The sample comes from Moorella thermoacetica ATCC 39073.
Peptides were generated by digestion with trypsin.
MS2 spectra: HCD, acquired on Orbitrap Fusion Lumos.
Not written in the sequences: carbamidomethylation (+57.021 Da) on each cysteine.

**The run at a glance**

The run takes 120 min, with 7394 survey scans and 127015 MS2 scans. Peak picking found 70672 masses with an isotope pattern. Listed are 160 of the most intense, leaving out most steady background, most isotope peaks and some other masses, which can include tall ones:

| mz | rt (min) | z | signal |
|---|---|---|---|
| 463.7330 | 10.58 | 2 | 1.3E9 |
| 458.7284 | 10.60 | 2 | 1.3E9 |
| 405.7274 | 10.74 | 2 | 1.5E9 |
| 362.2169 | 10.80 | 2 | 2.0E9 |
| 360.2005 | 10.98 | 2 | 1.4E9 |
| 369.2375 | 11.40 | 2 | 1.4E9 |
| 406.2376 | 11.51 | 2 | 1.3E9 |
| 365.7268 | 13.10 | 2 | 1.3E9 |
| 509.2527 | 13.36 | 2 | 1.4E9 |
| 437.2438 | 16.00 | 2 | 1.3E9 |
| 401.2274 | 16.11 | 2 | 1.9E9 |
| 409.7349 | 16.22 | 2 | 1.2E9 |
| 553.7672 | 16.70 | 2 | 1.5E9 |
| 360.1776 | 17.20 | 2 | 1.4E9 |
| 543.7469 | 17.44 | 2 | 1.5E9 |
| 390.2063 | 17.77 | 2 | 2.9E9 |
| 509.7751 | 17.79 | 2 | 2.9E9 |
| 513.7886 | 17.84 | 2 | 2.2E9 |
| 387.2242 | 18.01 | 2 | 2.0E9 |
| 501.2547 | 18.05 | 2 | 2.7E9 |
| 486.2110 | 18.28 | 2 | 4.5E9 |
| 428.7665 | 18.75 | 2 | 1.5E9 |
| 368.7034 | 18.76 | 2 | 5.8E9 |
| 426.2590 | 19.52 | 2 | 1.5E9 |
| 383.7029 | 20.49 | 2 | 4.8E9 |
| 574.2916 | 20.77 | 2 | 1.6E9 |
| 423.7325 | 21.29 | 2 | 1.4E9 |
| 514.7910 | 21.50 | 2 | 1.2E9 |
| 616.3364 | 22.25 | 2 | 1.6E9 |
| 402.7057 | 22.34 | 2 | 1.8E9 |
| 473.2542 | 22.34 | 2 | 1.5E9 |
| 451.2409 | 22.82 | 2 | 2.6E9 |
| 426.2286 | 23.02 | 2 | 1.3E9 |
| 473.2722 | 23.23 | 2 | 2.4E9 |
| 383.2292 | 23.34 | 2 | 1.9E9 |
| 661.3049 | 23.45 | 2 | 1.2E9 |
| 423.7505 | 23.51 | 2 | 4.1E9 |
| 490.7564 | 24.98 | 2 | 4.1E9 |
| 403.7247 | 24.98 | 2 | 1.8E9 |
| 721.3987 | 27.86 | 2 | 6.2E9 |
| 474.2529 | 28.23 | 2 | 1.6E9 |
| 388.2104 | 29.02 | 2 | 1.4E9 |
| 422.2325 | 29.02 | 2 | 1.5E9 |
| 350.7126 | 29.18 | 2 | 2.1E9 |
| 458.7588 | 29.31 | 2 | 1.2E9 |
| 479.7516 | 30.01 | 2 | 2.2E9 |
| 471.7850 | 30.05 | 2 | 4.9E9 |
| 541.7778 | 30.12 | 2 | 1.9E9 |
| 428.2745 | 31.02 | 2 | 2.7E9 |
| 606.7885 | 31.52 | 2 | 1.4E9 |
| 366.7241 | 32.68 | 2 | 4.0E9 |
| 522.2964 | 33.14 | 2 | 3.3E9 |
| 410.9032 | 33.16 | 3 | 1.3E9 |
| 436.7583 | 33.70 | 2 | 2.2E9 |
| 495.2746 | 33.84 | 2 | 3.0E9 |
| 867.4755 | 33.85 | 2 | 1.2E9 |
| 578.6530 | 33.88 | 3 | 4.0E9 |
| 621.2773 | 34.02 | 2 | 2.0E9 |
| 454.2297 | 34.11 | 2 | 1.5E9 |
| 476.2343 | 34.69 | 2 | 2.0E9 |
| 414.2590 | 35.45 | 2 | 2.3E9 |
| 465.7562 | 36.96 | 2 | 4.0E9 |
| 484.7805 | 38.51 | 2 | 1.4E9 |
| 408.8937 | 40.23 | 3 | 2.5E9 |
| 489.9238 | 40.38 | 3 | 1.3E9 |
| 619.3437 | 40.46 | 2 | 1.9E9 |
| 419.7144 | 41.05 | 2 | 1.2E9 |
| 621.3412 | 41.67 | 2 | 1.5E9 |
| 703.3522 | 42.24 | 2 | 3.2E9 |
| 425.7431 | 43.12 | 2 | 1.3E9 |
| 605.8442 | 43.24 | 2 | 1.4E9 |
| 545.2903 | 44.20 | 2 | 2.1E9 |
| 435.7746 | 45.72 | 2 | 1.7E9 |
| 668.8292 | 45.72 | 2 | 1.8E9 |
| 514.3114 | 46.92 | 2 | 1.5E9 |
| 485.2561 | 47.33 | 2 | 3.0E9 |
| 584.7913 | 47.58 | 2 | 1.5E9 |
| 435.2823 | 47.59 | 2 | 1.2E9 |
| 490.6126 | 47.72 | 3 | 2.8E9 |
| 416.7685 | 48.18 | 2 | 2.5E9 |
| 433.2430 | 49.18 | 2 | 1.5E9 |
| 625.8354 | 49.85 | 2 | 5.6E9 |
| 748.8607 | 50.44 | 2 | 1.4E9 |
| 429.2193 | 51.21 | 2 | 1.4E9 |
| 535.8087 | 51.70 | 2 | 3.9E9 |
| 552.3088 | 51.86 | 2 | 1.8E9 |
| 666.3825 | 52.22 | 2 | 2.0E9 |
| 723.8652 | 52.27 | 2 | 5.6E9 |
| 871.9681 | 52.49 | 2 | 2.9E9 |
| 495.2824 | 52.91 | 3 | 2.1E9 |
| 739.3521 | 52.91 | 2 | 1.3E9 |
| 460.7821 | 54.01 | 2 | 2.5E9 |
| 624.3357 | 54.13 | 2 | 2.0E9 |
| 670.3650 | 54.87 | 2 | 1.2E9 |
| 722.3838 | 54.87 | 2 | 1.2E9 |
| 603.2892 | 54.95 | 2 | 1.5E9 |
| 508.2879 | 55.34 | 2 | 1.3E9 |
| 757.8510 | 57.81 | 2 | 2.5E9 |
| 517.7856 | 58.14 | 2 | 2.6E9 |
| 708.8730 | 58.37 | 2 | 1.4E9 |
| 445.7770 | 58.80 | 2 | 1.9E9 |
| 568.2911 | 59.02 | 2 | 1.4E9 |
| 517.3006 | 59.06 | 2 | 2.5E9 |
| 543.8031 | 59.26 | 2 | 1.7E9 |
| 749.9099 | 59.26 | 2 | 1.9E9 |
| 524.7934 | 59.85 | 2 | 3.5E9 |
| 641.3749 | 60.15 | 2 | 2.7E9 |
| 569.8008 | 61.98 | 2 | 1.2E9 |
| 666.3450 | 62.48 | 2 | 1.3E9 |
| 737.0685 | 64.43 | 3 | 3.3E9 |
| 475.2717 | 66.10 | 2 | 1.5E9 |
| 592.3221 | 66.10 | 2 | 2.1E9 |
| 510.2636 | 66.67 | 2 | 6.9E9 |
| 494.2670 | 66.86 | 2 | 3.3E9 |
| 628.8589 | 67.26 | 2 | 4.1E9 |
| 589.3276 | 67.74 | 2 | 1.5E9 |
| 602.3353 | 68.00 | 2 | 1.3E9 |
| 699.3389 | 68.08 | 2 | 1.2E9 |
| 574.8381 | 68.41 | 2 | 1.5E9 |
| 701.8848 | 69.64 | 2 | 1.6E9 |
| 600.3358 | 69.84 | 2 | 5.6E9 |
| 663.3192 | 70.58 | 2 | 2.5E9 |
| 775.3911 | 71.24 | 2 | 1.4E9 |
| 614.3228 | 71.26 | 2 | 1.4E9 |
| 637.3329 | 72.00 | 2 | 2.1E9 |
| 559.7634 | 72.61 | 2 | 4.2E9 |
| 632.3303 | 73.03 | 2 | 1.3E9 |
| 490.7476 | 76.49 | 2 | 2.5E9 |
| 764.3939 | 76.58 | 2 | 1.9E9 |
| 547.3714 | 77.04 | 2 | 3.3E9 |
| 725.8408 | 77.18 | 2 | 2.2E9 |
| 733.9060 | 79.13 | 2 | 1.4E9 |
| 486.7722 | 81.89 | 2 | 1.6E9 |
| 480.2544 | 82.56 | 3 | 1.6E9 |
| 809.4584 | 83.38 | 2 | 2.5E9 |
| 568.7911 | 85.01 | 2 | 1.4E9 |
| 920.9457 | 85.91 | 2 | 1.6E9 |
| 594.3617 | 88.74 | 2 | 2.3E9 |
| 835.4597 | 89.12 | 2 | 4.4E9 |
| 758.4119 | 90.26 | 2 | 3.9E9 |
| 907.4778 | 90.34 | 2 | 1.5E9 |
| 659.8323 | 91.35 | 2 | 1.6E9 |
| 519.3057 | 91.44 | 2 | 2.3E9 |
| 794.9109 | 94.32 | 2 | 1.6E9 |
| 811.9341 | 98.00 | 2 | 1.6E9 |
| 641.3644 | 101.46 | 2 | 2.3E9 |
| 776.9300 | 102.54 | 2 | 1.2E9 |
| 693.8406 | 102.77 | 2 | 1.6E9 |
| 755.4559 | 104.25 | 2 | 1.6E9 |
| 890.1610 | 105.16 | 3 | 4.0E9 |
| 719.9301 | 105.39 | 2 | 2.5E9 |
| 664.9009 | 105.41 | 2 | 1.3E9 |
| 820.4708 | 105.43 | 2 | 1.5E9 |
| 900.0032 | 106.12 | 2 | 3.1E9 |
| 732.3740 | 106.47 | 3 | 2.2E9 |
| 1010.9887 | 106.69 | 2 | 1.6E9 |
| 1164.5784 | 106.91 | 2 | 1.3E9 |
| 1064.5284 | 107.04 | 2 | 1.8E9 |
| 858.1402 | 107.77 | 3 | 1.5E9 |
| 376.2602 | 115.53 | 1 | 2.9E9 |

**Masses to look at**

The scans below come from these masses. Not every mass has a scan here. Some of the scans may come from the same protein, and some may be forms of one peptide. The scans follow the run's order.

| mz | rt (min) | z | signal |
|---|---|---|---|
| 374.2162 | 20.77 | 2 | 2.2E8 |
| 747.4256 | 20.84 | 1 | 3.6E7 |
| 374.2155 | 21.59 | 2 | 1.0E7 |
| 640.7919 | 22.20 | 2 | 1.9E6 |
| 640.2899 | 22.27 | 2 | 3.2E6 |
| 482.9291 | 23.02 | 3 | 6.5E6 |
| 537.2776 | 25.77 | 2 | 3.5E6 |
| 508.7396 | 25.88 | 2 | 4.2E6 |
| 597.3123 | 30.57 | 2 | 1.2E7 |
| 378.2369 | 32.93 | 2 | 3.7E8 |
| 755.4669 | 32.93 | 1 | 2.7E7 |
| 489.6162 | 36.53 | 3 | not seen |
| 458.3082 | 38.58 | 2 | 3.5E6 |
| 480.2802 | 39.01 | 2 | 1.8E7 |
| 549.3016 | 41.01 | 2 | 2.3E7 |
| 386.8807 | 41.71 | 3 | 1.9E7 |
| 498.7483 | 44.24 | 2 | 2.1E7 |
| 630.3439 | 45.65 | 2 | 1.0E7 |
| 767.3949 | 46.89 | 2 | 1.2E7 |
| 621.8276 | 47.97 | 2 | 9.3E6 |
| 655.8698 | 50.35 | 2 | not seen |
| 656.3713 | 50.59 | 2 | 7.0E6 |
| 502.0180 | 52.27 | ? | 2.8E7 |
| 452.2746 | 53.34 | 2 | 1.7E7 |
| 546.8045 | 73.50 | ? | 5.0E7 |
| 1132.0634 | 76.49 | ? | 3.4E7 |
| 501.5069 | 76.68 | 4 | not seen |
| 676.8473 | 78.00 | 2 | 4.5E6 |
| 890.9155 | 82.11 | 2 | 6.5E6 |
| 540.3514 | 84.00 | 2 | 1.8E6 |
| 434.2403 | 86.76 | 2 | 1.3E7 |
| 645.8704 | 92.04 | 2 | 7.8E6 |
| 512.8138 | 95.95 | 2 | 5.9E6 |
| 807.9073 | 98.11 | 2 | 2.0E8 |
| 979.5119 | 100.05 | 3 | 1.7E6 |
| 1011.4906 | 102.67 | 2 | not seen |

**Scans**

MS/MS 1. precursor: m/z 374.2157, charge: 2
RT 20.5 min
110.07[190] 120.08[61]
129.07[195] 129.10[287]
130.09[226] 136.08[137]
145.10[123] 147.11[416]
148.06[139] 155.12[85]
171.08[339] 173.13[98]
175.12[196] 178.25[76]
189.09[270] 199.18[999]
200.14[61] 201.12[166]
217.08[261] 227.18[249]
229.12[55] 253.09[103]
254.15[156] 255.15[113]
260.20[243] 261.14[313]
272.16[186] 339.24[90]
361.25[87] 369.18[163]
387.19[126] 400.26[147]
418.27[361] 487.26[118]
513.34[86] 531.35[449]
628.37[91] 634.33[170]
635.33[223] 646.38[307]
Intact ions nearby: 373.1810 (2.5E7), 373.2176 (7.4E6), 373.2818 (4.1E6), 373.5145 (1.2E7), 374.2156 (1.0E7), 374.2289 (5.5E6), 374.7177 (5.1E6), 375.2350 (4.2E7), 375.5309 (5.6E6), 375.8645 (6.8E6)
Annotated peaks:
y(1)+	147.11
y(2)+	260.20
y(3)+	361.25
y(4)+	418.27
y(5)+	531.35
y(6)+	646.38
b(2)+	217.08
b(4)+	387.19
y(1)-H2O+	129.10
y(1)-NH3+	130.09
y(4)-H2O+	400.26
y(4)-NH3++	201.12
y(5)-H2O+	513.34
y(6)-H2O+	628.37
b(4)-H2O+	369.18
a(2)+	189.09
LGT-H2O internal	254.15
LGT internal	272.16
Leading candidate: TDLGTIK, probability 99%

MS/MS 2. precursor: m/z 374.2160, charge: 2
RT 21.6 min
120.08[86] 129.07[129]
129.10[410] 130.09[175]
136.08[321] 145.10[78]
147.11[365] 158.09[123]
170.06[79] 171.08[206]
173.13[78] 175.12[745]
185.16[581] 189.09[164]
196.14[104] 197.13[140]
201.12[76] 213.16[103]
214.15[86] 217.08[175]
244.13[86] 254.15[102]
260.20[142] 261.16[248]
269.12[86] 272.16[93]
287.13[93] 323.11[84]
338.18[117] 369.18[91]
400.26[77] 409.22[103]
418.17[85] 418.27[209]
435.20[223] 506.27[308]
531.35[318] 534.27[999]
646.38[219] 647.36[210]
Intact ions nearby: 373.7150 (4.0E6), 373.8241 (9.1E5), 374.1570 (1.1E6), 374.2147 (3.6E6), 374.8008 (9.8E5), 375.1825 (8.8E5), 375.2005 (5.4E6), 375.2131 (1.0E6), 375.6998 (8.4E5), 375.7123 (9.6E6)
The same precursor as scan 1. The peaks in common include scan 1's b(2)+, y(1)+, y(2)+, y(4)+, y(5)+ and y(6)+.
Annotated peaks:
y(1)+	147.11
y(2)+	260.20
y(4)+	418.27
y(5)+	531.35
y(6)+	646.38
b(2)+	217.08
y(1)-H2O+	129.10
y(1)-NH3+	130.09
y(4)-H2O+	400.26
y(4)-NH3++	201.12
b(4)-H2O+	369.18
a(2)+	189.09
LGT-H2O internal	254.15
LGT internal	272.16
Leading candidate: TDLGTIK, probability 99%

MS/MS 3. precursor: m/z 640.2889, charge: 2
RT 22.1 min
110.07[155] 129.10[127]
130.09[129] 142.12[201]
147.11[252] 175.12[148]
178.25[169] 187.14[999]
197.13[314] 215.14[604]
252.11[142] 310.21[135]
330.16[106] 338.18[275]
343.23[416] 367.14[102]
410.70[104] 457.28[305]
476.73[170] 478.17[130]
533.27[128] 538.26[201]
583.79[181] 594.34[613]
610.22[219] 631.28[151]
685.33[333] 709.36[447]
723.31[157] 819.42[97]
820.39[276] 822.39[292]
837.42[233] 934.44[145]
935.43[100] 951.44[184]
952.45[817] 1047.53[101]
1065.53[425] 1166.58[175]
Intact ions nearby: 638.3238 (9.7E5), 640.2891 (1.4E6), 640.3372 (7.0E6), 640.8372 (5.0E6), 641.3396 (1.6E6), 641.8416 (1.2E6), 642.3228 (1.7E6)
Annotated peaks:
y(1)+	175.12
y(2)+	338.18
y(4)+	538.26
y(5)+	685.33
y(6)+	822.39
y(7)+	951.44
parent-H2O++	631.28
immonium H	110.07
Leading candidate: EAQEHFAEYR, probability 99%

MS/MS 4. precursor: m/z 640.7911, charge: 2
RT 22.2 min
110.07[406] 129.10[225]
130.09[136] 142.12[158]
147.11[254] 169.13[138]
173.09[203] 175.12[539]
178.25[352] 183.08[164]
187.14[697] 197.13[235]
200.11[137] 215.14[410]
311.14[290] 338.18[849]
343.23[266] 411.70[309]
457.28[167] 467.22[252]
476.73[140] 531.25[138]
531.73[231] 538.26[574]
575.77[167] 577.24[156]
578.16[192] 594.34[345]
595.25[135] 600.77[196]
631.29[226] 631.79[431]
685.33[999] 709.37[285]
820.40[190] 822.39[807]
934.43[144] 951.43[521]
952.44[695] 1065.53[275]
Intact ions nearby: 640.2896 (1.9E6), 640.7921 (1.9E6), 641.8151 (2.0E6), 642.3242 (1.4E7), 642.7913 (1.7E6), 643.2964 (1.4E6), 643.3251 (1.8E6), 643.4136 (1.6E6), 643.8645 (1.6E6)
Annotated peaks:
y(1)+	175.12
y(2)+	338.18
y(3)+	467.22
y(4)+	538.26
y(5)+	685.33
y(6)+	822.39
y(6)++	411.70
y(7)+	951.43
y(9)++	575.77
b(5)+	595.25
y(8)-H2O++	531.25
y(8)-NH3++	531.73
b(2)-H2O+	183.08
b(3)-H2O+	311.14
b(5)-H2O+	577.24
a(2)+	173.09
parent-H2O++	631.29
parent-NH3++	631.79
AQ internal	200.11
immonium H	110.07
y(7)+ iso1	952.44
Leading candidate: EAQEHFAEYR as its M+1 isotope, probability 99%

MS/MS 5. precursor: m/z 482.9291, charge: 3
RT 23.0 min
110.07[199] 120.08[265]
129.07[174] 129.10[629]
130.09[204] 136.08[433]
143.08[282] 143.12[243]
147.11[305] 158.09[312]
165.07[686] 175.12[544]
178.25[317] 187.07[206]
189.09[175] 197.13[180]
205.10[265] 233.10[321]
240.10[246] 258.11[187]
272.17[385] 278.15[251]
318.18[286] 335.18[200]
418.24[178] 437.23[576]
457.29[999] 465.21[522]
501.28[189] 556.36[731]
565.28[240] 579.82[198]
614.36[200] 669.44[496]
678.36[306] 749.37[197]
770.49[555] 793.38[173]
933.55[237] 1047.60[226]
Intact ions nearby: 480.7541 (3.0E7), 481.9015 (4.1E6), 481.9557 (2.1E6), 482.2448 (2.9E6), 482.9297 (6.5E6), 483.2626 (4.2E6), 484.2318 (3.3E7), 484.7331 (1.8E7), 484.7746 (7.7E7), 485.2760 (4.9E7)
Annotated peaks:
y(1)+	175.12
y(2)+	272.17
y(4)+	457.29
y(5)+	556.36
y(6)+	669.44
y(7)+	770.49
y(8)+	933.55
y(9)+	1047.60
b(2)+	143.08
y(1)-NH3+	158.09
y(10)-NH3++	579.82
EQ-H2O internal	240.10
EQ internal	258.11
immonium Y	136.08
Leading candidate: AAEQNYTLVGKPR, probability 99%

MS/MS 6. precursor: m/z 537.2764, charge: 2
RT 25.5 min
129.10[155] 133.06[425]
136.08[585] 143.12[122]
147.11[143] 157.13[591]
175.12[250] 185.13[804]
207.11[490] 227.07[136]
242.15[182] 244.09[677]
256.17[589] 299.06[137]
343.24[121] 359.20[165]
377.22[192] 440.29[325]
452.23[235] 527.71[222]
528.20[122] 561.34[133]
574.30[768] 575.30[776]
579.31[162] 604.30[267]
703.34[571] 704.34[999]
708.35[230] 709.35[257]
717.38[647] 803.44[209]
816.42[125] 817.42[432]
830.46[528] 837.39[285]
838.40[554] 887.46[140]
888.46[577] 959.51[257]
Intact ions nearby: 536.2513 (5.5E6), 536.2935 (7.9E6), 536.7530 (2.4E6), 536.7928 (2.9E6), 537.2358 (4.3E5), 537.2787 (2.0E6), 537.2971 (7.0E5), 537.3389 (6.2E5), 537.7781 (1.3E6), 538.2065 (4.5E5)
Annotated peaks:
y(1)+	147.11
y(5)+	604.30
y(6)+	717.38
y(7)+	830.46
b(2)+	244.09
y(1)-H2O+	129.10
b(2)-NH3+	227.07
b(6)-H2O+	709.35
b(7)-H2O+	838.40
Leading candidate: DQILEQEAK, probability 99%
Further peaks fit a co-eluting peptide: LAALEGSAPSR [z=2] - y(1)+ 175.12, b(2)+ 185.13, b(3)+ 256.17, y(3)+ 359.20, y(6)+ 574.30, y(7)+ 703.34, y(8)+ 816.42, y(9)+ 887.46

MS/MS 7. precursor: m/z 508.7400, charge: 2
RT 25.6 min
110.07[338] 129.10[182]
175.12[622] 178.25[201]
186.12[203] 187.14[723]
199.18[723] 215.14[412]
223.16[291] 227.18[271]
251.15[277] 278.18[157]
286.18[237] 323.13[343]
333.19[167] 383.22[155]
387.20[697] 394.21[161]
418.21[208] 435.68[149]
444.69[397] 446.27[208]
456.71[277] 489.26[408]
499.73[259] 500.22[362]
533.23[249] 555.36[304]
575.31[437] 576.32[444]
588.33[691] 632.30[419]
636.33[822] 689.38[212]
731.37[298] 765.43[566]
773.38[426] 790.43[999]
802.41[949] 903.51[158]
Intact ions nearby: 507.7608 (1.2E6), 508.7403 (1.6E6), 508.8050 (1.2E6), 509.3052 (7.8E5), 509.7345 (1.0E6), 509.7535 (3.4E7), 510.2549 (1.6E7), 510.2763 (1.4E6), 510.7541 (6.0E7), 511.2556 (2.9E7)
Annotated peaks:
y(1)+	175.12
y(3)+	489.26
y(4)+	636.33
y(5)+	773.38
y(5)++	387.20
parent-H2O++	499.73
parent-NH3++	500.22
immonium H	110.07
Leading candidate: NEHFWQR, probability 99%
Further peaks fit a co-eluting peptide: ILTTPTGVSK [z=2] - b(2)+ 227.18, y(6)+ 588.33, y(7)+ 689.38, y(8)+ 790.43, y(9)+ 903.51

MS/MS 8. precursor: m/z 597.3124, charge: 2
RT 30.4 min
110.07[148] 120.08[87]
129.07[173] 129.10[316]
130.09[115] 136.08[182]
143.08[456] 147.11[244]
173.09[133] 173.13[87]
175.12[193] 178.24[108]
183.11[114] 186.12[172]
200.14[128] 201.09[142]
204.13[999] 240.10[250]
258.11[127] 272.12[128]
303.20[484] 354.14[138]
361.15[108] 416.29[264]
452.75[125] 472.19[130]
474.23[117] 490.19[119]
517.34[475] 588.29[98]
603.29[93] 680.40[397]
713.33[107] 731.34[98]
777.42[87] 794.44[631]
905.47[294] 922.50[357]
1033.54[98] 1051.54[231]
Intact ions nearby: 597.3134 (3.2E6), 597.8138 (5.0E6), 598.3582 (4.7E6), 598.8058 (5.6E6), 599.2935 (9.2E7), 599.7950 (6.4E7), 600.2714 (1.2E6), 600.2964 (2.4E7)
Against scan 5, the neutral mass is about 253.16 Da lighter. The peaks in common include that scan's b(2)+. Moved by the same mass: that scan's y(4)+ to 204.13 (y(2)+ here), y(5)+ to 303.20 (y(3)+ here), y(6)+ to 416.29 (y(4)+ here), y(7)+ to 517.34 (y(5)+ here), y(8)+ to 680.40 (y(6)+ here).
Annotated peaks:
y(1)+	147.11
y(2)+	204.13
y(3)+	303.20
y(4)+	416.29
y(5)+	517.34
y(6)+	680.40
y(7)+	794.44
y(8)+	922.50
y(9)+	1051.54
b(2)+	143.08
b(3)+	272.12
y(1)-H2O+	129.10
y(1)-NH3+	130.09
y(2)-H2O+	186.12
y(7)-NH3+	777.42
y(8)-NH3+	905.47
y(8)-H2O++	452.75
AE-CO internal	173.09
AE internal	201.09
EQ-H2O internal	240.10
EQ internal	258.11
immonium Y	136.08
Leading candidate: AAEQNYTLVGK, probability 99%

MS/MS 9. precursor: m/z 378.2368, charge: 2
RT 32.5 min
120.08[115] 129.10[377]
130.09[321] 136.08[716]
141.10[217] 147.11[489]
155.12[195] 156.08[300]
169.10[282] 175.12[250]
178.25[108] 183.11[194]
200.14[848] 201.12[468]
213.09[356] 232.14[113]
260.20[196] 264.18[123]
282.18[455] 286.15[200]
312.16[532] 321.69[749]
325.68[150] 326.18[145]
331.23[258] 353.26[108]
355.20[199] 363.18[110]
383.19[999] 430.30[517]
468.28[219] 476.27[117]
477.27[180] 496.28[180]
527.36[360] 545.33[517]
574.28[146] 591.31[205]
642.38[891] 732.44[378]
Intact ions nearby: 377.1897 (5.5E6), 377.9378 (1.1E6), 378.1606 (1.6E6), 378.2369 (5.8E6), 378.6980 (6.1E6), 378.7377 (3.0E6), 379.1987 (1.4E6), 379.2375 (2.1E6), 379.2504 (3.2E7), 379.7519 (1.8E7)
Annotated peaks:
y(1)+	147.11
y(2)+	260.20
y(3)+	331.23
y(4)+	430.30
y(5)+	545.33
y(6)+	642.38
y(6)++	321.69
b(3)+	326.18
b(5)+	496.28
y(1)-H2O+	129.10
y(1)-NH3+	130.09
a(5)+	468.28
PDV internal	312.16
PDVA internal	383.19
Leading candidate: IPDVAIK, probability 99%

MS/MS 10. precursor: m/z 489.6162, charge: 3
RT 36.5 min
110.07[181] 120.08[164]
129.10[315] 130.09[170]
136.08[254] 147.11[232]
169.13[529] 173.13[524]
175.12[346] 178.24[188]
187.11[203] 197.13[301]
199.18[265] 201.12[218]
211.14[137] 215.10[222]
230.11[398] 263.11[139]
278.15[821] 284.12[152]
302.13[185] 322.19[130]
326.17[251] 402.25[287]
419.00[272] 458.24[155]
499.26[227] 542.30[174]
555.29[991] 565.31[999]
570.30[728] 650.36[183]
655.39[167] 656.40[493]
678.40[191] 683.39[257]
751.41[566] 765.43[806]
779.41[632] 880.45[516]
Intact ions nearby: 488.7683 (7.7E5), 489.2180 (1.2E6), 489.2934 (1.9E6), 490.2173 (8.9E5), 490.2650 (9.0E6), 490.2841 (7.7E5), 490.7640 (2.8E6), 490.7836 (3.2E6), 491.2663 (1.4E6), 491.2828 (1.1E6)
Annotated peaks:
y(1)+	147.11
y(6)+	656.40
b(5)+	499.26
b(6)+	570.30
b(7)+	683.39
y(1)-H2O+	129.10
y(1)-NH3+	130.09
y(2)-NH3+	201.12
a(6)+	542.30
a(7)+	655.39
Leading candidate: RGGEVALQPVEIAK, probability 90%
Further peaks fit a co-eluting peptide: VDPLPDAPR [z=2] - y(1)+ 175.12, b(2)+ 215.10, y(4)+ 458.24, y(5)+ 555.29, y(7)+ 765.43, y(8)+ 880.45

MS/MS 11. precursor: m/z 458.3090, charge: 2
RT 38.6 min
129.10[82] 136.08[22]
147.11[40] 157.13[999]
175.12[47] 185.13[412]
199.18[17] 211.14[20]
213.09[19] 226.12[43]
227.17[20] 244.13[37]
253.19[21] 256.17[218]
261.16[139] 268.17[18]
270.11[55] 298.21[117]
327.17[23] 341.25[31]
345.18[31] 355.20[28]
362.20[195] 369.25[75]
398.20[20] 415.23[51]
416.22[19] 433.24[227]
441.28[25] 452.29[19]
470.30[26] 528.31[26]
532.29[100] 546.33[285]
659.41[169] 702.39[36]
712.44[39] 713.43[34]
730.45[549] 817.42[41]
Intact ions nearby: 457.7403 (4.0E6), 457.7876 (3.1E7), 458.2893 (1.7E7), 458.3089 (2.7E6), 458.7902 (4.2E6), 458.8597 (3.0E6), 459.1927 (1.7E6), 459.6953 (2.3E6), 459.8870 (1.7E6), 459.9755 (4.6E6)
Annotated peaks: none made
Leading candidate: no reliable match
A peptide near this m/z would explain some peaks: AIALLATNK [z=2] - y(1)+ 147.11, b(2)+ 185.13, b(3)+ 256.17, y(2)+ 261.16, y(3)+ 362.20, b(4)+ 369.25, y(4)+ 433.24, y(5)+ 546.33, y(6)+ 659.41, y(7)+ 730.45

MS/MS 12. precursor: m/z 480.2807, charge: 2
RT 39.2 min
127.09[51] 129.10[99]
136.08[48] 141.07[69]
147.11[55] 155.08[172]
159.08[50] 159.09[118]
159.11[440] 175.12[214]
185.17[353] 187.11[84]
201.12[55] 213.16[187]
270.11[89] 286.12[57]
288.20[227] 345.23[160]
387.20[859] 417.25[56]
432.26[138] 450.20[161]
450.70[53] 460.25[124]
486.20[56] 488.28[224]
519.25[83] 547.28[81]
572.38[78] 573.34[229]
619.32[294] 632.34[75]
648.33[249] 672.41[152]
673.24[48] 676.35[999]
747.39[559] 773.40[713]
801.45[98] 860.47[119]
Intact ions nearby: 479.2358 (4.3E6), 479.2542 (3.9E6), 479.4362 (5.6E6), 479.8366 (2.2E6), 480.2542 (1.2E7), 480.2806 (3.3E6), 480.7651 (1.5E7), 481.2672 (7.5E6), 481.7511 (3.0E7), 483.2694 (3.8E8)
Annotated peaks:
y(1)+	175.12
y(4)+	432.26
y(5)+	547.28
y(6)+	648.33
b(2)+	213.16
a(2)+	185.17
Leading candidate: VLVTDLGSR, probability 99%

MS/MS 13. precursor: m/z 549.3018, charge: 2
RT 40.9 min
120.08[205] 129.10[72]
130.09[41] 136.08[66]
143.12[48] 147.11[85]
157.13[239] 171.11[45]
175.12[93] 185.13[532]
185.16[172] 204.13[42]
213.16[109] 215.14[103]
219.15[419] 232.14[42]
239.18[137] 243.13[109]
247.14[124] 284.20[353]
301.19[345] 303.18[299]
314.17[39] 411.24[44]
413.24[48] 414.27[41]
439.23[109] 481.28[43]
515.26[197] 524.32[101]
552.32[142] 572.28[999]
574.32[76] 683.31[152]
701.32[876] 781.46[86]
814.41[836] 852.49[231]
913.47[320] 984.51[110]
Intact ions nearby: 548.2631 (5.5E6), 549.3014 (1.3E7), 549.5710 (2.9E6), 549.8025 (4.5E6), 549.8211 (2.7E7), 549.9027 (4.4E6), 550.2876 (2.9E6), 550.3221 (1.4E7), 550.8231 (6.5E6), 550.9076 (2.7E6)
Annotated peaks:
y(1)+	175.12
y(2)+	232.14
y(3)+	303.18
y(5)+	515.26
y(6)+	572.28
y(7)+	701.32
y(8)+	814.41
y(9)+	913.47
y(10)+	984.51
b(2)+	185.13
b(3)+	284.20
y(7)-H2O+	683.31
a(2)+	157.13
AV-CO internal	143.12
AV internal	171.11
VL-CO internal	185.16
VL internal	213.16
LE-CO internal	215.14
LE internal	243.13
AVLE internal	413.24
Leading candidate: LAVLEGPDAGR, probability 99%
Further peaks fit a co-eluting peptide: FVAGGGPVIPGK [z=2] - y(1)+ 147.11, y(2)+ 204.13, b(2)+ 247.14, y(3)+ 301.19, y(4)+ 414.27, y(9)+ 781.46, y(10)+ 852.49

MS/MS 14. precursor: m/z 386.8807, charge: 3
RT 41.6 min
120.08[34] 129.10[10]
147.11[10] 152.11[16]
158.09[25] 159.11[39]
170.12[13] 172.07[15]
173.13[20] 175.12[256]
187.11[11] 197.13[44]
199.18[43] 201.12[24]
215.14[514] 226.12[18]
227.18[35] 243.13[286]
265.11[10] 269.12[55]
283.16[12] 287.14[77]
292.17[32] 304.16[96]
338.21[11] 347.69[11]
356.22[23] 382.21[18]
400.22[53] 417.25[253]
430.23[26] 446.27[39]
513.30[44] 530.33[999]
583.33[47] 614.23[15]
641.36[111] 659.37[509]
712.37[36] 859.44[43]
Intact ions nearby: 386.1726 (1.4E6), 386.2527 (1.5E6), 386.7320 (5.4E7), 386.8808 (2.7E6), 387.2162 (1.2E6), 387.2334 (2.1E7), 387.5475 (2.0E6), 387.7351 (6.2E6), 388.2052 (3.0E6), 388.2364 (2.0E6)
Annotated peaks:
y(1)+	175.12
y(4)+	446.27
y(5)+	583.33
y(5)++	292.17
y(6)+	712.37
y(7)+	859.44
y(7)++	430.23
b(2)+	201.12
y(1)-NH3+	158.09
y(5)-H2O++	283.16
y(6)-H2O++	347.69
a(2)+	173.13
immonium F	120.08
Leading candidate: LSVFEHSLAR, probability 99%

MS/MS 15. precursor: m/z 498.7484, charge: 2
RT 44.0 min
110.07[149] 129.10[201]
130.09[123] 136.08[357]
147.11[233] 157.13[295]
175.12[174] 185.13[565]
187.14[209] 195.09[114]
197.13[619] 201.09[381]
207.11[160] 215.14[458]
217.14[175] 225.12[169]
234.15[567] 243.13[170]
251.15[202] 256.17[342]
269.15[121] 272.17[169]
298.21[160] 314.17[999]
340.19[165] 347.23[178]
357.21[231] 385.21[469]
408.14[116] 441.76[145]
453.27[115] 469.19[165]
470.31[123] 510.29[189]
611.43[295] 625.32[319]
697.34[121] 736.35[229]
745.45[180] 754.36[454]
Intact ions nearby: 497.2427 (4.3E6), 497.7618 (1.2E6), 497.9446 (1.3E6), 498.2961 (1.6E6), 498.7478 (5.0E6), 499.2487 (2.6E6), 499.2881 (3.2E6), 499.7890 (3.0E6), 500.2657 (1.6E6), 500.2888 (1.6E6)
Annotated peaks:
y(1)+	147.11
y(2)+	234.15
y(3)+	347.23
y(4)+	510.29
y(5)+	625.32
y(6)+	754.36
b(2)+	243.13
y(1)-H2O+	129.10
y(1)-NH3+	130.09
y(6)-H2O+	736.35
b(2)-H2O+	225.12
b(4)-H2O+	469.19
a(2)+	215.14
EDY internal	408.14
immonium Y	136.08
Leading candidate: ELEDYISK, probability 99%

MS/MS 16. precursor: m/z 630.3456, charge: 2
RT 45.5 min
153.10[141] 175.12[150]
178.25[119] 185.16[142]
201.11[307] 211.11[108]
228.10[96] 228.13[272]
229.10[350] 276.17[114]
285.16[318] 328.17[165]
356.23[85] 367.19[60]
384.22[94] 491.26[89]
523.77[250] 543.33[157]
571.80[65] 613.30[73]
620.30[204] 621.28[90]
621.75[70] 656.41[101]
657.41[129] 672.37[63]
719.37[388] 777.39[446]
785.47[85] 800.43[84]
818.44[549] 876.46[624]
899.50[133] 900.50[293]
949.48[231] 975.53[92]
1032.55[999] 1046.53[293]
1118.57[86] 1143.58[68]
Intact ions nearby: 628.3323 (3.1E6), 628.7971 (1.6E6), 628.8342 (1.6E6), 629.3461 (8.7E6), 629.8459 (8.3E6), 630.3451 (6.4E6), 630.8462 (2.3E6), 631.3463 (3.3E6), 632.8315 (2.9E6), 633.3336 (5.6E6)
Annotated peaks:
y(1)+	175.12
y(2)+	276.17
y(6)+	777.39
y(7)+	876.46
y(8)+	975.53
y(9)+	1032.55
b(2)+	228.13
b(3)+	285.16
b(4)+	384.22
y(5)-NH3+	613.30
y(10)-NH3+	1143.58
y(10)-H2O++	571.80
b(2)-NH3+	211.11
b(4)-NH3+	367.19
a(4)+	356.23
Leading candidate: VQGVVFPQETR, probability 90%

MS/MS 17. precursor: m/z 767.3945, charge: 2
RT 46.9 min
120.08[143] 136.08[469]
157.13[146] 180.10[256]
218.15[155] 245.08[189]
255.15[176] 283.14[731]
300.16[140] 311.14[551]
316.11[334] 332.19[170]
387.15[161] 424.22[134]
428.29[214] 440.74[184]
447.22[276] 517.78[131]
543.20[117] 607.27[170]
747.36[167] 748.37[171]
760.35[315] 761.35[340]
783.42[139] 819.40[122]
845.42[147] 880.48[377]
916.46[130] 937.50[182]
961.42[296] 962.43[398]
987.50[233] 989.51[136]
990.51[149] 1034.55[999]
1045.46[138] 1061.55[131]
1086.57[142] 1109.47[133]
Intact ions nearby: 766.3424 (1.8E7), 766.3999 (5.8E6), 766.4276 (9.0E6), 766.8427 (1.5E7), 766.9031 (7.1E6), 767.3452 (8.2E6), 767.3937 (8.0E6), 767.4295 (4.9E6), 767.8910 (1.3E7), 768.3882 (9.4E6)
Annotated peaks:
y(4)+	428.29
y(7)+	783.42
y(8)+	880.48
y(8)++	440.74
y(9)+	937.50
y(10)+	1034.55
y(10)++	517.78
b(3)+	300.16
a(2)+	157.13
DEA internal	316.11
PGPPEE internal	607.27
Leading candidate: AIDEAPGPPEEPALK, probability 90%
Further peaks fit a co-eluting peptide: DGYIVAAGNNVAGSAR [z=2] - b(8)+ 747.36, y(9)+ 845.42, y(10)+ 916.46, y(11)+ 987.50, y(12)+ 1086.57

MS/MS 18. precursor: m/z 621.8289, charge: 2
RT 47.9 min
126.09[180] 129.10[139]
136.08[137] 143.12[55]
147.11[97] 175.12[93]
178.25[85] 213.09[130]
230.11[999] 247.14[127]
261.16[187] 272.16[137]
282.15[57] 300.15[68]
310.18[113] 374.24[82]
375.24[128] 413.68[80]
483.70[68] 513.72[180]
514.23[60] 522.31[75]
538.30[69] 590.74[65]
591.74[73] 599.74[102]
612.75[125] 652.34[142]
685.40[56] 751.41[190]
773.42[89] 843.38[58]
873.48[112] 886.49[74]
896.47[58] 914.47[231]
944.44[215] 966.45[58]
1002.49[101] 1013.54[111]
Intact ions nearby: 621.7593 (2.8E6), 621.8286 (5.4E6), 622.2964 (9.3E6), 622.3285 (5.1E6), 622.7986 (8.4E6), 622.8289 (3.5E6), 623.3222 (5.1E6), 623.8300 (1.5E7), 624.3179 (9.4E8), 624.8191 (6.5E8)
Annotated peaks:
y(2)+	230.11
b(5)+	538.30
b(6)+	652.34
b(7)+	751.41
b(8)+	914.47
b(9)+	1013.54
y(2)-NH3+	213.09
b(8)-H2O+	896.47
immonium Y	136.08
Leading candidate: TISVHNVYVPN, probability 99%

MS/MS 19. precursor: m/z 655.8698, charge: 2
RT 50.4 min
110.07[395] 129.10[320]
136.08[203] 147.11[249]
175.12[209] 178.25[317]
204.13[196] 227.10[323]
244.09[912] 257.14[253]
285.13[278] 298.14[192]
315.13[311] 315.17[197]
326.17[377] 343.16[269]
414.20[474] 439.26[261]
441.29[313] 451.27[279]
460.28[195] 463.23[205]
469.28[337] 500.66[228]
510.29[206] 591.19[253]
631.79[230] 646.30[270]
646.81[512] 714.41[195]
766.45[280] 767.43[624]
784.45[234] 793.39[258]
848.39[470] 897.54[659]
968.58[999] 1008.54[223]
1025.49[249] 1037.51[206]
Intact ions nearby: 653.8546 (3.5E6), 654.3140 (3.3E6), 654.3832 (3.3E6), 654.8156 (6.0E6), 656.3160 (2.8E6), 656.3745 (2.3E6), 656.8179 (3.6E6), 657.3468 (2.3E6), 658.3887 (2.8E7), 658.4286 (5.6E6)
Compared with scan 10, the neutral mass is about 156.10 Da lighter. Recurring here: that scan's y(1)+. Moved by the same mass: scan 10's b(5)+ to 343.16 (b(4)+ here), b(6)+ to 414.20 (b(5)+ here).
Annotated peaks:
y(1)+	147.11
y(4)+	460.28
y(7)+	784.45
y(8)+	897.54
y(9)+	968.58
b(3)+	244.09
b(4)+	343.16
b(5)+	414.20
y(1)-H2O+	129.10
y(7)-H2O+	766.45
y(7)-NH3+	767.43
a(4)+	315.17
PVE internal	326.17
PVEI internal	439.26
PVEIA internal	510.29
Leading candidate: GGEVALQPVEIAK, probability 99%

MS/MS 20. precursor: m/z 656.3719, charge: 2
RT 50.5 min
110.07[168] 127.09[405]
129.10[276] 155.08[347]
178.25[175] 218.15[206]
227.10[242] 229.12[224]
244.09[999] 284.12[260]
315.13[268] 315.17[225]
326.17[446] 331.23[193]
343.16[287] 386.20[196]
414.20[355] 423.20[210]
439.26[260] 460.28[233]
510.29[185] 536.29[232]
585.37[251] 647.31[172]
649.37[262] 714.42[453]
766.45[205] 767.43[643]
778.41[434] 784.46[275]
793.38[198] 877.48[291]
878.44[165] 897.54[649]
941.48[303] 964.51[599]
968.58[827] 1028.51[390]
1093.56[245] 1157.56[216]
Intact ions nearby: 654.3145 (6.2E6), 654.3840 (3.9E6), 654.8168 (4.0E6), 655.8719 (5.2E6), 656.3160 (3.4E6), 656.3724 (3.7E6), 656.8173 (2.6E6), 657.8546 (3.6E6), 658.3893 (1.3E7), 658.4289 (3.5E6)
Annotated peaks:
y(2)+	218.15
y(3)+	331.23
y(4)+	460.28
y(7)+	784.46
y(8)+	897.54
y(9)+	968.58
b(3)+	244.09
b(4)+	343.16
b(5)+	414.20
y(1)-H2O+	129.10
y(7)-H2O+	766.45
y(7)-NH3+	767.43
a(4)+	315.17
a(5)+	386.20
PVE internal	326.17
PVEI internal	439.26
PVEIA internal	510.29
Leading candidate: GGEVALQPVEIAK as its M+1 isotope, probability 99%

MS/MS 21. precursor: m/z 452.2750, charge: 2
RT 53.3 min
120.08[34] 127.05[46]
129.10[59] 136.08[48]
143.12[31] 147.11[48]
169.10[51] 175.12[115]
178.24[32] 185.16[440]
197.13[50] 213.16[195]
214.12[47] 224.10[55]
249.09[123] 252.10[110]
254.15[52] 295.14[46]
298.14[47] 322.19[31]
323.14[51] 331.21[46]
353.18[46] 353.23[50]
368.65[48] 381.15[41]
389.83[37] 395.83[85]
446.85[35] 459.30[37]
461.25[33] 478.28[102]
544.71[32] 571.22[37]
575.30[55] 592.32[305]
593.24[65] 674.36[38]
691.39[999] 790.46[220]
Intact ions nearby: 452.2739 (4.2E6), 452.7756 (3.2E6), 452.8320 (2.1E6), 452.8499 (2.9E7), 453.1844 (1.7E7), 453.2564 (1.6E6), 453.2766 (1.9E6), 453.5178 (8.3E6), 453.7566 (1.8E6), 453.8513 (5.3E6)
Annotated peaks:
y(1)+	175.12
y(3)+	331.21
y(4)+	478.28
y(5)+	592.32
y(6)+	691.39
y(7)+	790.46
b(2)+	213.16
y(4)-NH3+	461.25
y(5)-NH3+	575.30
y(6)-NH3+	674.36
a(2)+	185.16
VN internal	214.12
immonium F	120.08
Leading candidate: IVVNFGVR, probability 99%

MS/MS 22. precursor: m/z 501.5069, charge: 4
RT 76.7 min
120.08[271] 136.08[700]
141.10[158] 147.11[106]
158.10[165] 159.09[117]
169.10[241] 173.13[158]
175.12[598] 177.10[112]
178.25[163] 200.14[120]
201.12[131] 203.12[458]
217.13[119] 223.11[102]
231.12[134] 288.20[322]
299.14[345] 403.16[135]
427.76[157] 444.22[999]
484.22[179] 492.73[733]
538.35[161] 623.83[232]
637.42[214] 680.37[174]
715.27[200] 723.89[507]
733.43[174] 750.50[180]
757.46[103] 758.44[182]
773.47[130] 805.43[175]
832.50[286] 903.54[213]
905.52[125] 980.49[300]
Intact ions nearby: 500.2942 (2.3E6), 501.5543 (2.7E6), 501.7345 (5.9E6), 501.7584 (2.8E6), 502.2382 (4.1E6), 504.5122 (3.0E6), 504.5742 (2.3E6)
Annotated peaks:
y(1)+	175.12
y(2)+	288.20
y(4)+	538.35
y(5)+	637.42
y(6)+	750.50
y(10)++	623.83
y(11)++	680.37
y(12)++	723.89
y(13)++	805.43
b(2)+	231.12
a(2)+	203.12
immonium Y	136.08
Leading candidate: MVYYSLDDEHIVHLIR, probability 99%

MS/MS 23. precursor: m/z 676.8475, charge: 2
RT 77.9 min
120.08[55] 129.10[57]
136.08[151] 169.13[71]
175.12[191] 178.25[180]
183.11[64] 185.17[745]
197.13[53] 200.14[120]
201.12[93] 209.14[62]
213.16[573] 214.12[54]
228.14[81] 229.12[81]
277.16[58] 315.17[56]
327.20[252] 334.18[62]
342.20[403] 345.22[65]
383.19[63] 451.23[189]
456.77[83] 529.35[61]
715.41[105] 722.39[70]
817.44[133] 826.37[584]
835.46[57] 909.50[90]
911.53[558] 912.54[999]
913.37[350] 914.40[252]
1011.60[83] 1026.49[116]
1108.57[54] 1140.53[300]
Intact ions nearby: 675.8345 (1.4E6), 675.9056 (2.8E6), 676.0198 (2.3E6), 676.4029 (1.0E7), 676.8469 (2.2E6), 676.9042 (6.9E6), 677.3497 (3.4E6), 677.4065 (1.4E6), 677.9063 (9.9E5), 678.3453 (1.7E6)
Annotated peaks:
y(1)+	175.12
y(3)+	451.23
y(6)+	826.37
y(8)+	1026.49
y(9)+	1140.53
b(2)+	213.16
b(3)+	327.20
a(2)+	185.17
LS-H2O internal	183.11
NL-CO internal	200.14
LS internal	201.12
VN internal	214.12
NL internal	228.14
NLS internal	315.17
immonium F	120.08
immonium Y	136.08
Leading candidate: LVNLSPYDFER, probability 99%

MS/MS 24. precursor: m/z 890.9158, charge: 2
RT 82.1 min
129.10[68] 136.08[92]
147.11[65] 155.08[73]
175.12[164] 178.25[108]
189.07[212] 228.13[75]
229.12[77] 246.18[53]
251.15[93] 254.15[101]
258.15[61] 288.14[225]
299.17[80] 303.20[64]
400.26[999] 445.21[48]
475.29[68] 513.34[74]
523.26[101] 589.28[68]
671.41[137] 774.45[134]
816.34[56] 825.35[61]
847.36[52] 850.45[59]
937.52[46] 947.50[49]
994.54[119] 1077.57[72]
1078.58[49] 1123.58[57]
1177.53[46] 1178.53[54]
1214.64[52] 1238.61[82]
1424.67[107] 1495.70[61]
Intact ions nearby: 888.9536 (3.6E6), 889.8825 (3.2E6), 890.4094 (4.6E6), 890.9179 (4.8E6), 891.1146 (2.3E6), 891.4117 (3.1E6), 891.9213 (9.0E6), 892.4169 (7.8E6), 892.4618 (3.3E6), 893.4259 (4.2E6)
Annotated peaks:
y(1)+	175.12
y(5)+	589.28
b(2)+	229.12
Leading candidate: VEFEVEDELTPGEMR as its M+1 isotope, probability 50%

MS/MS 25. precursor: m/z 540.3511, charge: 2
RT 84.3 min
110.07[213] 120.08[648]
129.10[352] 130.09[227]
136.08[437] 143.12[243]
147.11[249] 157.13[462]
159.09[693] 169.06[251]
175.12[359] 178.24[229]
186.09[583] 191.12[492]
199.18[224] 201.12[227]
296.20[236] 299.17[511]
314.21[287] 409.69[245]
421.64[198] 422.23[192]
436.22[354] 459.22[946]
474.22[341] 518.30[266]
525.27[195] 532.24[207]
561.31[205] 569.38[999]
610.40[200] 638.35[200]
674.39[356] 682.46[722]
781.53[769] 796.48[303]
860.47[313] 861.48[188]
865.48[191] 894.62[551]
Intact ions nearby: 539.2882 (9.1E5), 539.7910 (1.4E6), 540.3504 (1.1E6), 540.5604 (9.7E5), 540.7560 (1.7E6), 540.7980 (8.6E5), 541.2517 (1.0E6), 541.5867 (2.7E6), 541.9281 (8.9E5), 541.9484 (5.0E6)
Annotated peaks:
y(1)+	175.12
y(5)+	569.38
y(6)+	682.46
y(7)+	781.53
y(8)+	894.62
b(2)+	186.09
b(3)+	299.17
b(2)-NH3+	169.06
Leading candidate: GQLVIPALLR, probability 99%

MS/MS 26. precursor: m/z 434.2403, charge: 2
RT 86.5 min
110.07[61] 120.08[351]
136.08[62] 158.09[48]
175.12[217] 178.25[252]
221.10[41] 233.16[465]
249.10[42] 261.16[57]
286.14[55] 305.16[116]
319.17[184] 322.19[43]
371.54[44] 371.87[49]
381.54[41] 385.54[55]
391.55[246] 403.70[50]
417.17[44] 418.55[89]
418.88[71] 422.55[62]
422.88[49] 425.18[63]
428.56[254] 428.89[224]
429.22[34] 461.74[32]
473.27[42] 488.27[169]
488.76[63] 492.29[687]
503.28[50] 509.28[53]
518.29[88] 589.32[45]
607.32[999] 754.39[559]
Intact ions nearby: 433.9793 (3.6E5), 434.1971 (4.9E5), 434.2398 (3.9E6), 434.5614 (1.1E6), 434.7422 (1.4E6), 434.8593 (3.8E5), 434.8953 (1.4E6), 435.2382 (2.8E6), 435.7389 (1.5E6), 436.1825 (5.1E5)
Annotated peaks:
y(1)+	175.12
y(2)+	322.19
y(4)+	492.29
y(5)+	607.32
y(6)+	754.39
b(2)+	261.16
y(1)-NH3+	158.09
y(2)-NH3+	305.16
y(5)-H2O+	589.32
a(2)+	233.16
DGL internal	286.14
immonium F	120.08
Leading candidate: LFDGLFR, probability 99%

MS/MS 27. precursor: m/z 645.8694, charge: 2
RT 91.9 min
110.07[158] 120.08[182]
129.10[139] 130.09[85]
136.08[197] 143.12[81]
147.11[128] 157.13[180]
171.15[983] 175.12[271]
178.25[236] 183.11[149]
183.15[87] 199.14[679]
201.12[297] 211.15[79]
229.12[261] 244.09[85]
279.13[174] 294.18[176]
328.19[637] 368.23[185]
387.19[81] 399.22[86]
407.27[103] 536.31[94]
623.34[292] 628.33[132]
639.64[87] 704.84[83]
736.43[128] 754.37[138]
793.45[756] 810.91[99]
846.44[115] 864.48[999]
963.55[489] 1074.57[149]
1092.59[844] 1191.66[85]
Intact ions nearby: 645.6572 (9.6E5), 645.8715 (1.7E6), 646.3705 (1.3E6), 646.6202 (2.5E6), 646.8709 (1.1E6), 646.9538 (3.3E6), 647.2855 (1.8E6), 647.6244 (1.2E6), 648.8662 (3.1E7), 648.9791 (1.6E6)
Annotated peaks:
y(1)+	147.11
y(2)+	294.18
y(3)+	407.27
y(4)+	536.31
y(5)+	623.34
y(6)+	736.43
y(7)+	793.45
y(8)+	864.48
y(9)+	963.55
y(10)+	1092.59
y(11)+	1191.66
b(2)+	199.14
b(3)+	328.19
y(1)-H2O+	129.10
y(1)-NH3+	130.09
a(2)+	171.15
LS-H2O internal	183.11
LS internal	201.12
VE internal	229.12
GLSE internal	387.19
VEVA internal	399.22
immonium F	120.08
Leading candidate: VVEVAGLSEIFK, probability 99%

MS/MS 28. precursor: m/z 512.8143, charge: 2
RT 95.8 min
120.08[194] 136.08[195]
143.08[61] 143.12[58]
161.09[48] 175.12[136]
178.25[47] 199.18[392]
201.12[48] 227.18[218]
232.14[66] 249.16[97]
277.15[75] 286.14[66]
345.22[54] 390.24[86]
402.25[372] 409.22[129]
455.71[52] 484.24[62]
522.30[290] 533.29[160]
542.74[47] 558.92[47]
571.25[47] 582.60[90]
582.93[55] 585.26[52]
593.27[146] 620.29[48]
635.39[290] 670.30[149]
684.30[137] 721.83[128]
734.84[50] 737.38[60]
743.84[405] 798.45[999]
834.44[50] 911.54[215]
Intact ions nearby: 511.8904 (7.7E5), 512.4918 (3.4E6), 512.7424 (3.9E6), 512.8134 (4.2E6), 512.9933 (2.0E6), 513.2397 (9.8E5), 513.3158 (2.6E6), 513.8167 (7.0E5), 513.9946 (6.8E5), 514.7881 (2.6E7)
Annotated peaks:
y(1)+	175.12
y(3)+	409.22
y(4)+	522.30
y(5)+	635.39
y(6)+	798.45
y(7)+	911.54
b(2)+	227.18
b(3)+	390.24
a(2)+	199.18
LS internal	201.12
LY-CO internal	249.16
LY internal	277.15
immonium F	120.08
immonium Y	136.08
Leading candidate: ILYLLSFR, probability 99%

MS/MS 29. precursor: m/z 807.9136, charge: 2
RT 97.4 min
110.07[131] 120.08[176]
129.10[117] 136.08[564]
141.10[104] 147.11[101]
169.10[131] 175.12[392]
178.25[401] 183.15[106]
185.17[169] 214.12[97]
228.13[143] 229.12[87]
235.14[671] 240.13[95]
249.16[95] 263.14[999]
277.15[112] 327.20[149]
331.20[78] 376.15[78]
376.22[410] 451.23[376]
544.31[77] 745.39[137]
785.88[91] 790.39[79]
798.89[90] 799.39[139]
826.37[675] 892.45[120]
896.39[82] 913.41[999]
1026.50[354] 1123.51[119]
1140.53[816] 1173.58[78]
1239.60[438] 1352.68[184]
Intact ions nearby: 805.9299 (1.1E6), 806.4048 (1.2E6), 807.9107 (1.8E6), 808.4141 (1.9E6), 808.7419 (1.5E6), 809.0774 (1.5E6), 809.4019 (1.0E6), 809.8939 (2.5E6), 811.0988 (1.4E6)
Compared with scan 23, the neutral mass is about 262.13 Da heavier. Recurring here: that scan's y(1)+, y(3)+, y(6)+, y(8)+ and y(9)+.
Annotated peaks:
y(1)+	175.12
y(3)+	451.23
y(6)+	826.37
y(7)+	913.41
y(8)+	1026.50
y(9)+	1140.53
y(10)+	1239.60
y(11)+	1352.68
b(2)+	263.14
b(3)+	376.22
y(9)-NH3+	1123.51
a(2)+	235.14
VN internal	214.12
NL internal	228.13
YL-CO internal	249.16
YL internal	277.15
LVN internal	327.20
PYD internal	376.15
immonium F	120.08
immonium Y	136.08
Leading candidate: VYLVNLSPYDFER, probability 99%

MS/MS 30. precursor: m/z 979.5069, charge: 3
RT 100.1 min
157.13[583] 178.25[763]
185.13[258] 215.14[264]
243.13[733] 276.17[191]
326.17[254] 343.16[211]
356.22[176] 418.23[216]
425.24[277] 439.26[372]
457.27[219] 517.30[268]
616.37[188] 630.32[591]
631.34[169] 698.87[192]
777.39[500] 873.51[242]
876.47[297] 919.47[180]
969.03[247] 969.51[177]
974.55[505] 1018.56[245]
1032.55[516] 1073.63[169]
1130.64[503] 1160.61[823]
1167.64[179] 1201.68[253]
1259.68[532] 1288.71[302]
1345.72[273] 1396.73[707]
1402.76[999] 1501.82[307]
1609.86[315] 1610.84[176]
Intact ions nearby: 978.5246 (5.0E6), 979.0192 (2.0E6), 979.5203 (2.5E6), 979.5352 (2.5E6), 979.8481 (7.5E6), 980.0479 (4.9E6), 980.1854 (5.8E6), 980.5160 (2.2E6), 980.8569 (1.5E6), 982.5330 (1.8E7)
Relative to scan 16, the neutral mass is about 1676.82 Da heavier. Shared peaks include scan 16's y(2)+, y(6)+, y(7)+ and y(9)+.
Annotated peaks:
y(2)+	276.17
y(5)+	630.32
y(6)+	777.39
y(7)+	876.47
y(9)+	1032.55
y(10)+	1160.61
y(11)+	1259.68
y(12)+	1396.73
y(12)++	698.87
y(14)+	1609.86
y(16)++	919.47
y(17)++	969.03
y(18)++	1018.56
y(21)++	1167.64
b(2)+	185.13
a(2)+	157.13
EVN internal	343.16
Leading candidate: AIEGMTGLQVVEVNVHVQGVVFPQETR, probability 90%
Further peaks fit a co-eluting peptide: IELTVGGSAGVTGTVVVAEAK [z=2] - b(2)+ 243.13, b(3)+ 356.22, y(4)+ 418.23, b(4)+ 457.27, y(6)+ 616.37, y(9)+ 873.51, y(10)+ 974.55, y(11)+ 1073.63, y(12)+ 1130.64, y(13)+ 1201.68, y(14)+ 1288.71, y(16)+ 1402.76

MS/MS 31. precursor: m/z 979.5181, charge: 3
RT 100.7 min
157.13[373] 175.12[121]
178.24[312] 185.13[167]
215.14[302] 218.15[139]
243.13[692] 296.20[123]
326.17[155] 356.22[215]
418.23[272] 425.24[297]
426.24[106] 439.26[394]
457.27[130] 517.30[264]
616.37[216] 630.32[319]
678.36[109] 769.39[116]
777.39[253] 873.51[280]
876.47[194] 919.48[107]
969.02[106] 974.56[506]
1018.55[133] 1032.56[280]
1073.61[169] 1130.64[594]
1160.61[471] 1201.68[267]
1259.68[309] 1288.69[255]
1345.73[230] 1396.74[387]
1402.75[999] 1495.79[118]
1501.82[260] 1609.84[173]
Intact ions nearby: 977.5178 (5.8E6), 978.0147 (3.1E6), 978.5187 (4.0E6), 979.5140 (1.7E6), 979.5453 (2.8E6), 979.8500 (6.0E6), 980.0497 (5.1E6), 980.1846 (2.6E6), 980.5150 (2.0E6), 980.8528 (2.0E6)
The same precursor as scan 30. Recurring here: scan 30's y(9)+, y(10)+, y(11)+, y(12)+, y(14)+, y(16)++, y(17)++ and y(18)++.
Annotated peaks:
y(1)+	175.12
y(5)+	630.32
y(6)+	777.39
y(7)+	876.47
y(9)+	1032.56
y(10)+	1160.61
y(11)+	1259.68
y(12)+	1396.74
y(13)+	1495.79
y(14)+	1609.84
y(16)++	919.48
y(17)++	969.02
y(18)++	1018.55
b(2)+	185.13
a(2)+	157.13
Leading candidate: AIEGMTGLQVVEVNVHVQGVVFPQETR, probability 99%
Further peaks fit a co-eluting peptide: IELTVGGSAGVTGTVVVAEAK [z=2] - y(2)+ 218.15, b(2)+ 243.13, b(3)+ 356.22, y(4)+ 418.23, b(4)+ 457.27, y(5)+ 517.30, y(6)+ 616.37, y(9)+ 873.51, y(10)+ 974.56, y(12)+ 1130.64, y(13)+ 1201.68, y(15)+ 1345.73, y(16)+ 1402.75, y(17)+ 1501.82

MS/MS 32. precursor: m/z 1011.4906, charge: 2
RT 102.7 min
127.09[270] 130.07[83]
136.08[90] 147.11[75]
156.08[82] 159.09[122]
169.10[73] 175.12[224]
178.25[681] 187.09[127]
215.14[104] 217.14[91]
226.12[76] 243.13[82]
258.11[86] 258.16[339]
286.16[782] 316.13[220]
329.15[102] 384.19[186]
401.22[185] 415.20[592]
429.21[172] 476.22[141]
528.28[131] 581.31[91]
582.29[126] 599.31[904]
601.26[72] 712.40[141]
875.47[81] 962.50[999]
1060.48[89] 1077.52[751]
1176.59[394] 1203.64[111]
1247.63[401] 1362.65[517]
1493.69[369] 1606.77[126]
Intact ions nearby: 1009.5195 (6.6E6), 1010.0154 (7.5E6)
Annotated peaks: none made
Leading candidate: no reliable match
A peptide near this m/z would explain some peaks: VWELMDAVDSYIPTPER [z=2] - y(1)+ 175.12, b(2)+ 286.16, y(3)+ 401.22, b(3)+ 415.20, b(4)+ 528.28, y(5)+ 599.31, y(6)+ 712.40, y(8)+ 962.50, y(9)+ 1077.52, y(10)+ 1176.59, y(11)+ 1247.63, y(12)+ 1362.65, y(13)+ 1493.69, y(14)+ 1606.77

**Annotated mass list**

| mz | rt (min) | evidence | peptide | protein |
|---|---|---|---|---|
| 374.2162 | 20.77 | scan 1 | TDLGTIK | Alkaline shock protein 23 (Q2RIA7) |
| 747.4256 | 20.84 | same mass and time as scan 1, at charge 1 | TDLGTIK | Alkaline shock protein 23 (Q2RIA7) |
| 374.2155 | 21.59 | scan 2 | TDLGTIK | Alkaline shock protein 23 (Q2RIA7) |
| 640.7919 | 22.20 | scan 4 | EAQEHFAEYR as its M+1 isotope | Transcriptional regulator, ArsR family (Q2RGE8) |
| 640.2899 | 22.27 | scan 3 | EAQEHFAEYR | Transcriptional regulator, ArsR family (Q2RGE8) |
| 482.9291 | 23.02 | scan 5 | AAEQNYTLVGKPR | FHA domain containing protein (Q2RK15) |
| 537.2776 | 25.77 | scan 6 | DQILEQEAK | Alkaline shock protein 23 (Q2RIA7) |
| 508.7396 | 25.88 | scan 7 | NEHFWQR | FHA domain containing protein (Q2RK15) |
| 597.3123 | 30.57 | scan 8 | AAEQNYTLVGK | FHA domain containing protein (Q2RK15) |
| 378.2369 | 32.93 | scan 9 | IPDVAIK | Alkaline shock protein 23 (Q2RIA7) |
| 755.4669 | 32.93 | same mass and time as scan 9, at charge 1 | IPDVAIK | Alkaline shock protein 23 (Q2RIA7) |
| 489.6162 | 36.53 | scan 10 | RGGEVALQPVEIAK | FHA domain containing protein (Q2RK15) |
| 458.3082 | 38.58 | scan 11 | not assigned | - |
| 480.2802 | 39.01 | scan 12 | VLVTDLGSR | FHA domain containing protein (Q2RK15) |
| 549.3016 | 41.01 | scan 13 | LAVLEGPDAGR | FHA domain containing protein (Q2RK15) |
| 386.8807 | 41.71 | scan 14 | LSVFEHSLAR | FHA domain containing protein (Q2RK15) |
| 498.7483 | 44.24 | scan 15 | ELEDYISK | FHA domain containing protein (Q2RK15) |
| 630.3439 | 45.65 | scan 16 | VQGVVFPQETR | Alkaline shock protein 23 (Q2RIA7) |
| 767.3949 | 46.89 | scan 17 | AIDEAPGPPEEPALK | FHA domain containing protein (Q2RK15) |
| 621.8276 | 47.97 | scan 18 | TISVHNVYVPN | FHA domain containing protein (Q2RK15) |
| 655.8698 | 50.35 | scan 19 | GGEVALQPVEIAK | FHA domain containing protein (Q2RK15) |
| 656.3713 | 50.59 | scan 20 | GGEVALQPVEIAK as its M+1 isotope | FHA domain containing protein (Q2RK15) |
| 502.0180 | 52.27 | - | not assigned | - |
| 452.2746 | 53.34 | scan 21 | IVVNFGVR | Alkaline shock protein 23 (Q2RIA7) |
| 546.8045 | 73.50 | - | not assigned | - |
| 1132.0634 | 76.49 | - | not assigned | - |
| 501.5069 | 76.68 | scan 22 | MVYYSLDDEHIVHLIR | Transcriptional regulator, ArsR family (Q2RGE8) |
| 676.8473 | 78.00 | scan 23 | LVNLSPYDFER | FHA domain containing protein (Q2RK15) |
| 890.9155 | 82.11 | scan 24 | VEFEVEDELTPGEMR as its M+1 isotope (uncertain) | FHA domain containing protein (Q2RK15), if the peptide is right |
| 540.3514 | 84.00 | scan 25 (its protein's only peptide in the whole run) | GQLVIPALLR | Transcriptional regulator, AbrB family (Q2RGS4) (rests on one peptide) |
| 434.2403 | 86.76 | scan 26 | LFDGLFR | FHA domain containing protein (Q2RK15) |
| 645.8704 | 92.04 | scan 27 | VVEVAGLSEIFK | Transcriptional regulator, ArsR family (Q2RGE8) |
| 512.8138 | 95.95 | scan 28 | ILYLLSFR | Transcriptional regulator, ArsR family (Q2RGE8) |
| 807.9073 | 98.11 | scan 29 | VYLVNLSPYDFER | FHA domain containing protein (Q2RK15) |
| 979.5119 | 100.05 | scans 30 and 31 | AIEGMTGLQVVEVNVHVQGVVFPQETR | Alkaline shock protein 23 (Q2RIA7) |
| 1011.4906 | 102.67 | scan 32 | not assigned | - |

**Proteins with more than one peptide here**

- Scans 1, 2, 6, 9, 16, 21, 30 and 31: 6 peptides of Alkaline shock protein 23 (Moth_1523, Q2RIA7). These scans cover residues 7-22, 81-95 and 103-129 of its 137 residues.
- Scans 3, 4, 22, 27 and 28: 4 peptides of Transcriptional regulator, ArsR family (Moth_2202, Q2RGE8). These scans cover residues 25-36, 46-53 and 92-117 of its 117 residues.
- Scans 5, 7, 8, 10, 12, 13, 14, 15, 17, 18, 19, 20, 23, 26 and 29: 14 peptides of FHA domain containing protein (Moth_0907, Q2RK15). These scans cover residues 7-34, 45-86, 88-100, 146-171 and 211-219 of its 252 residues. Scan 24 may belong here too.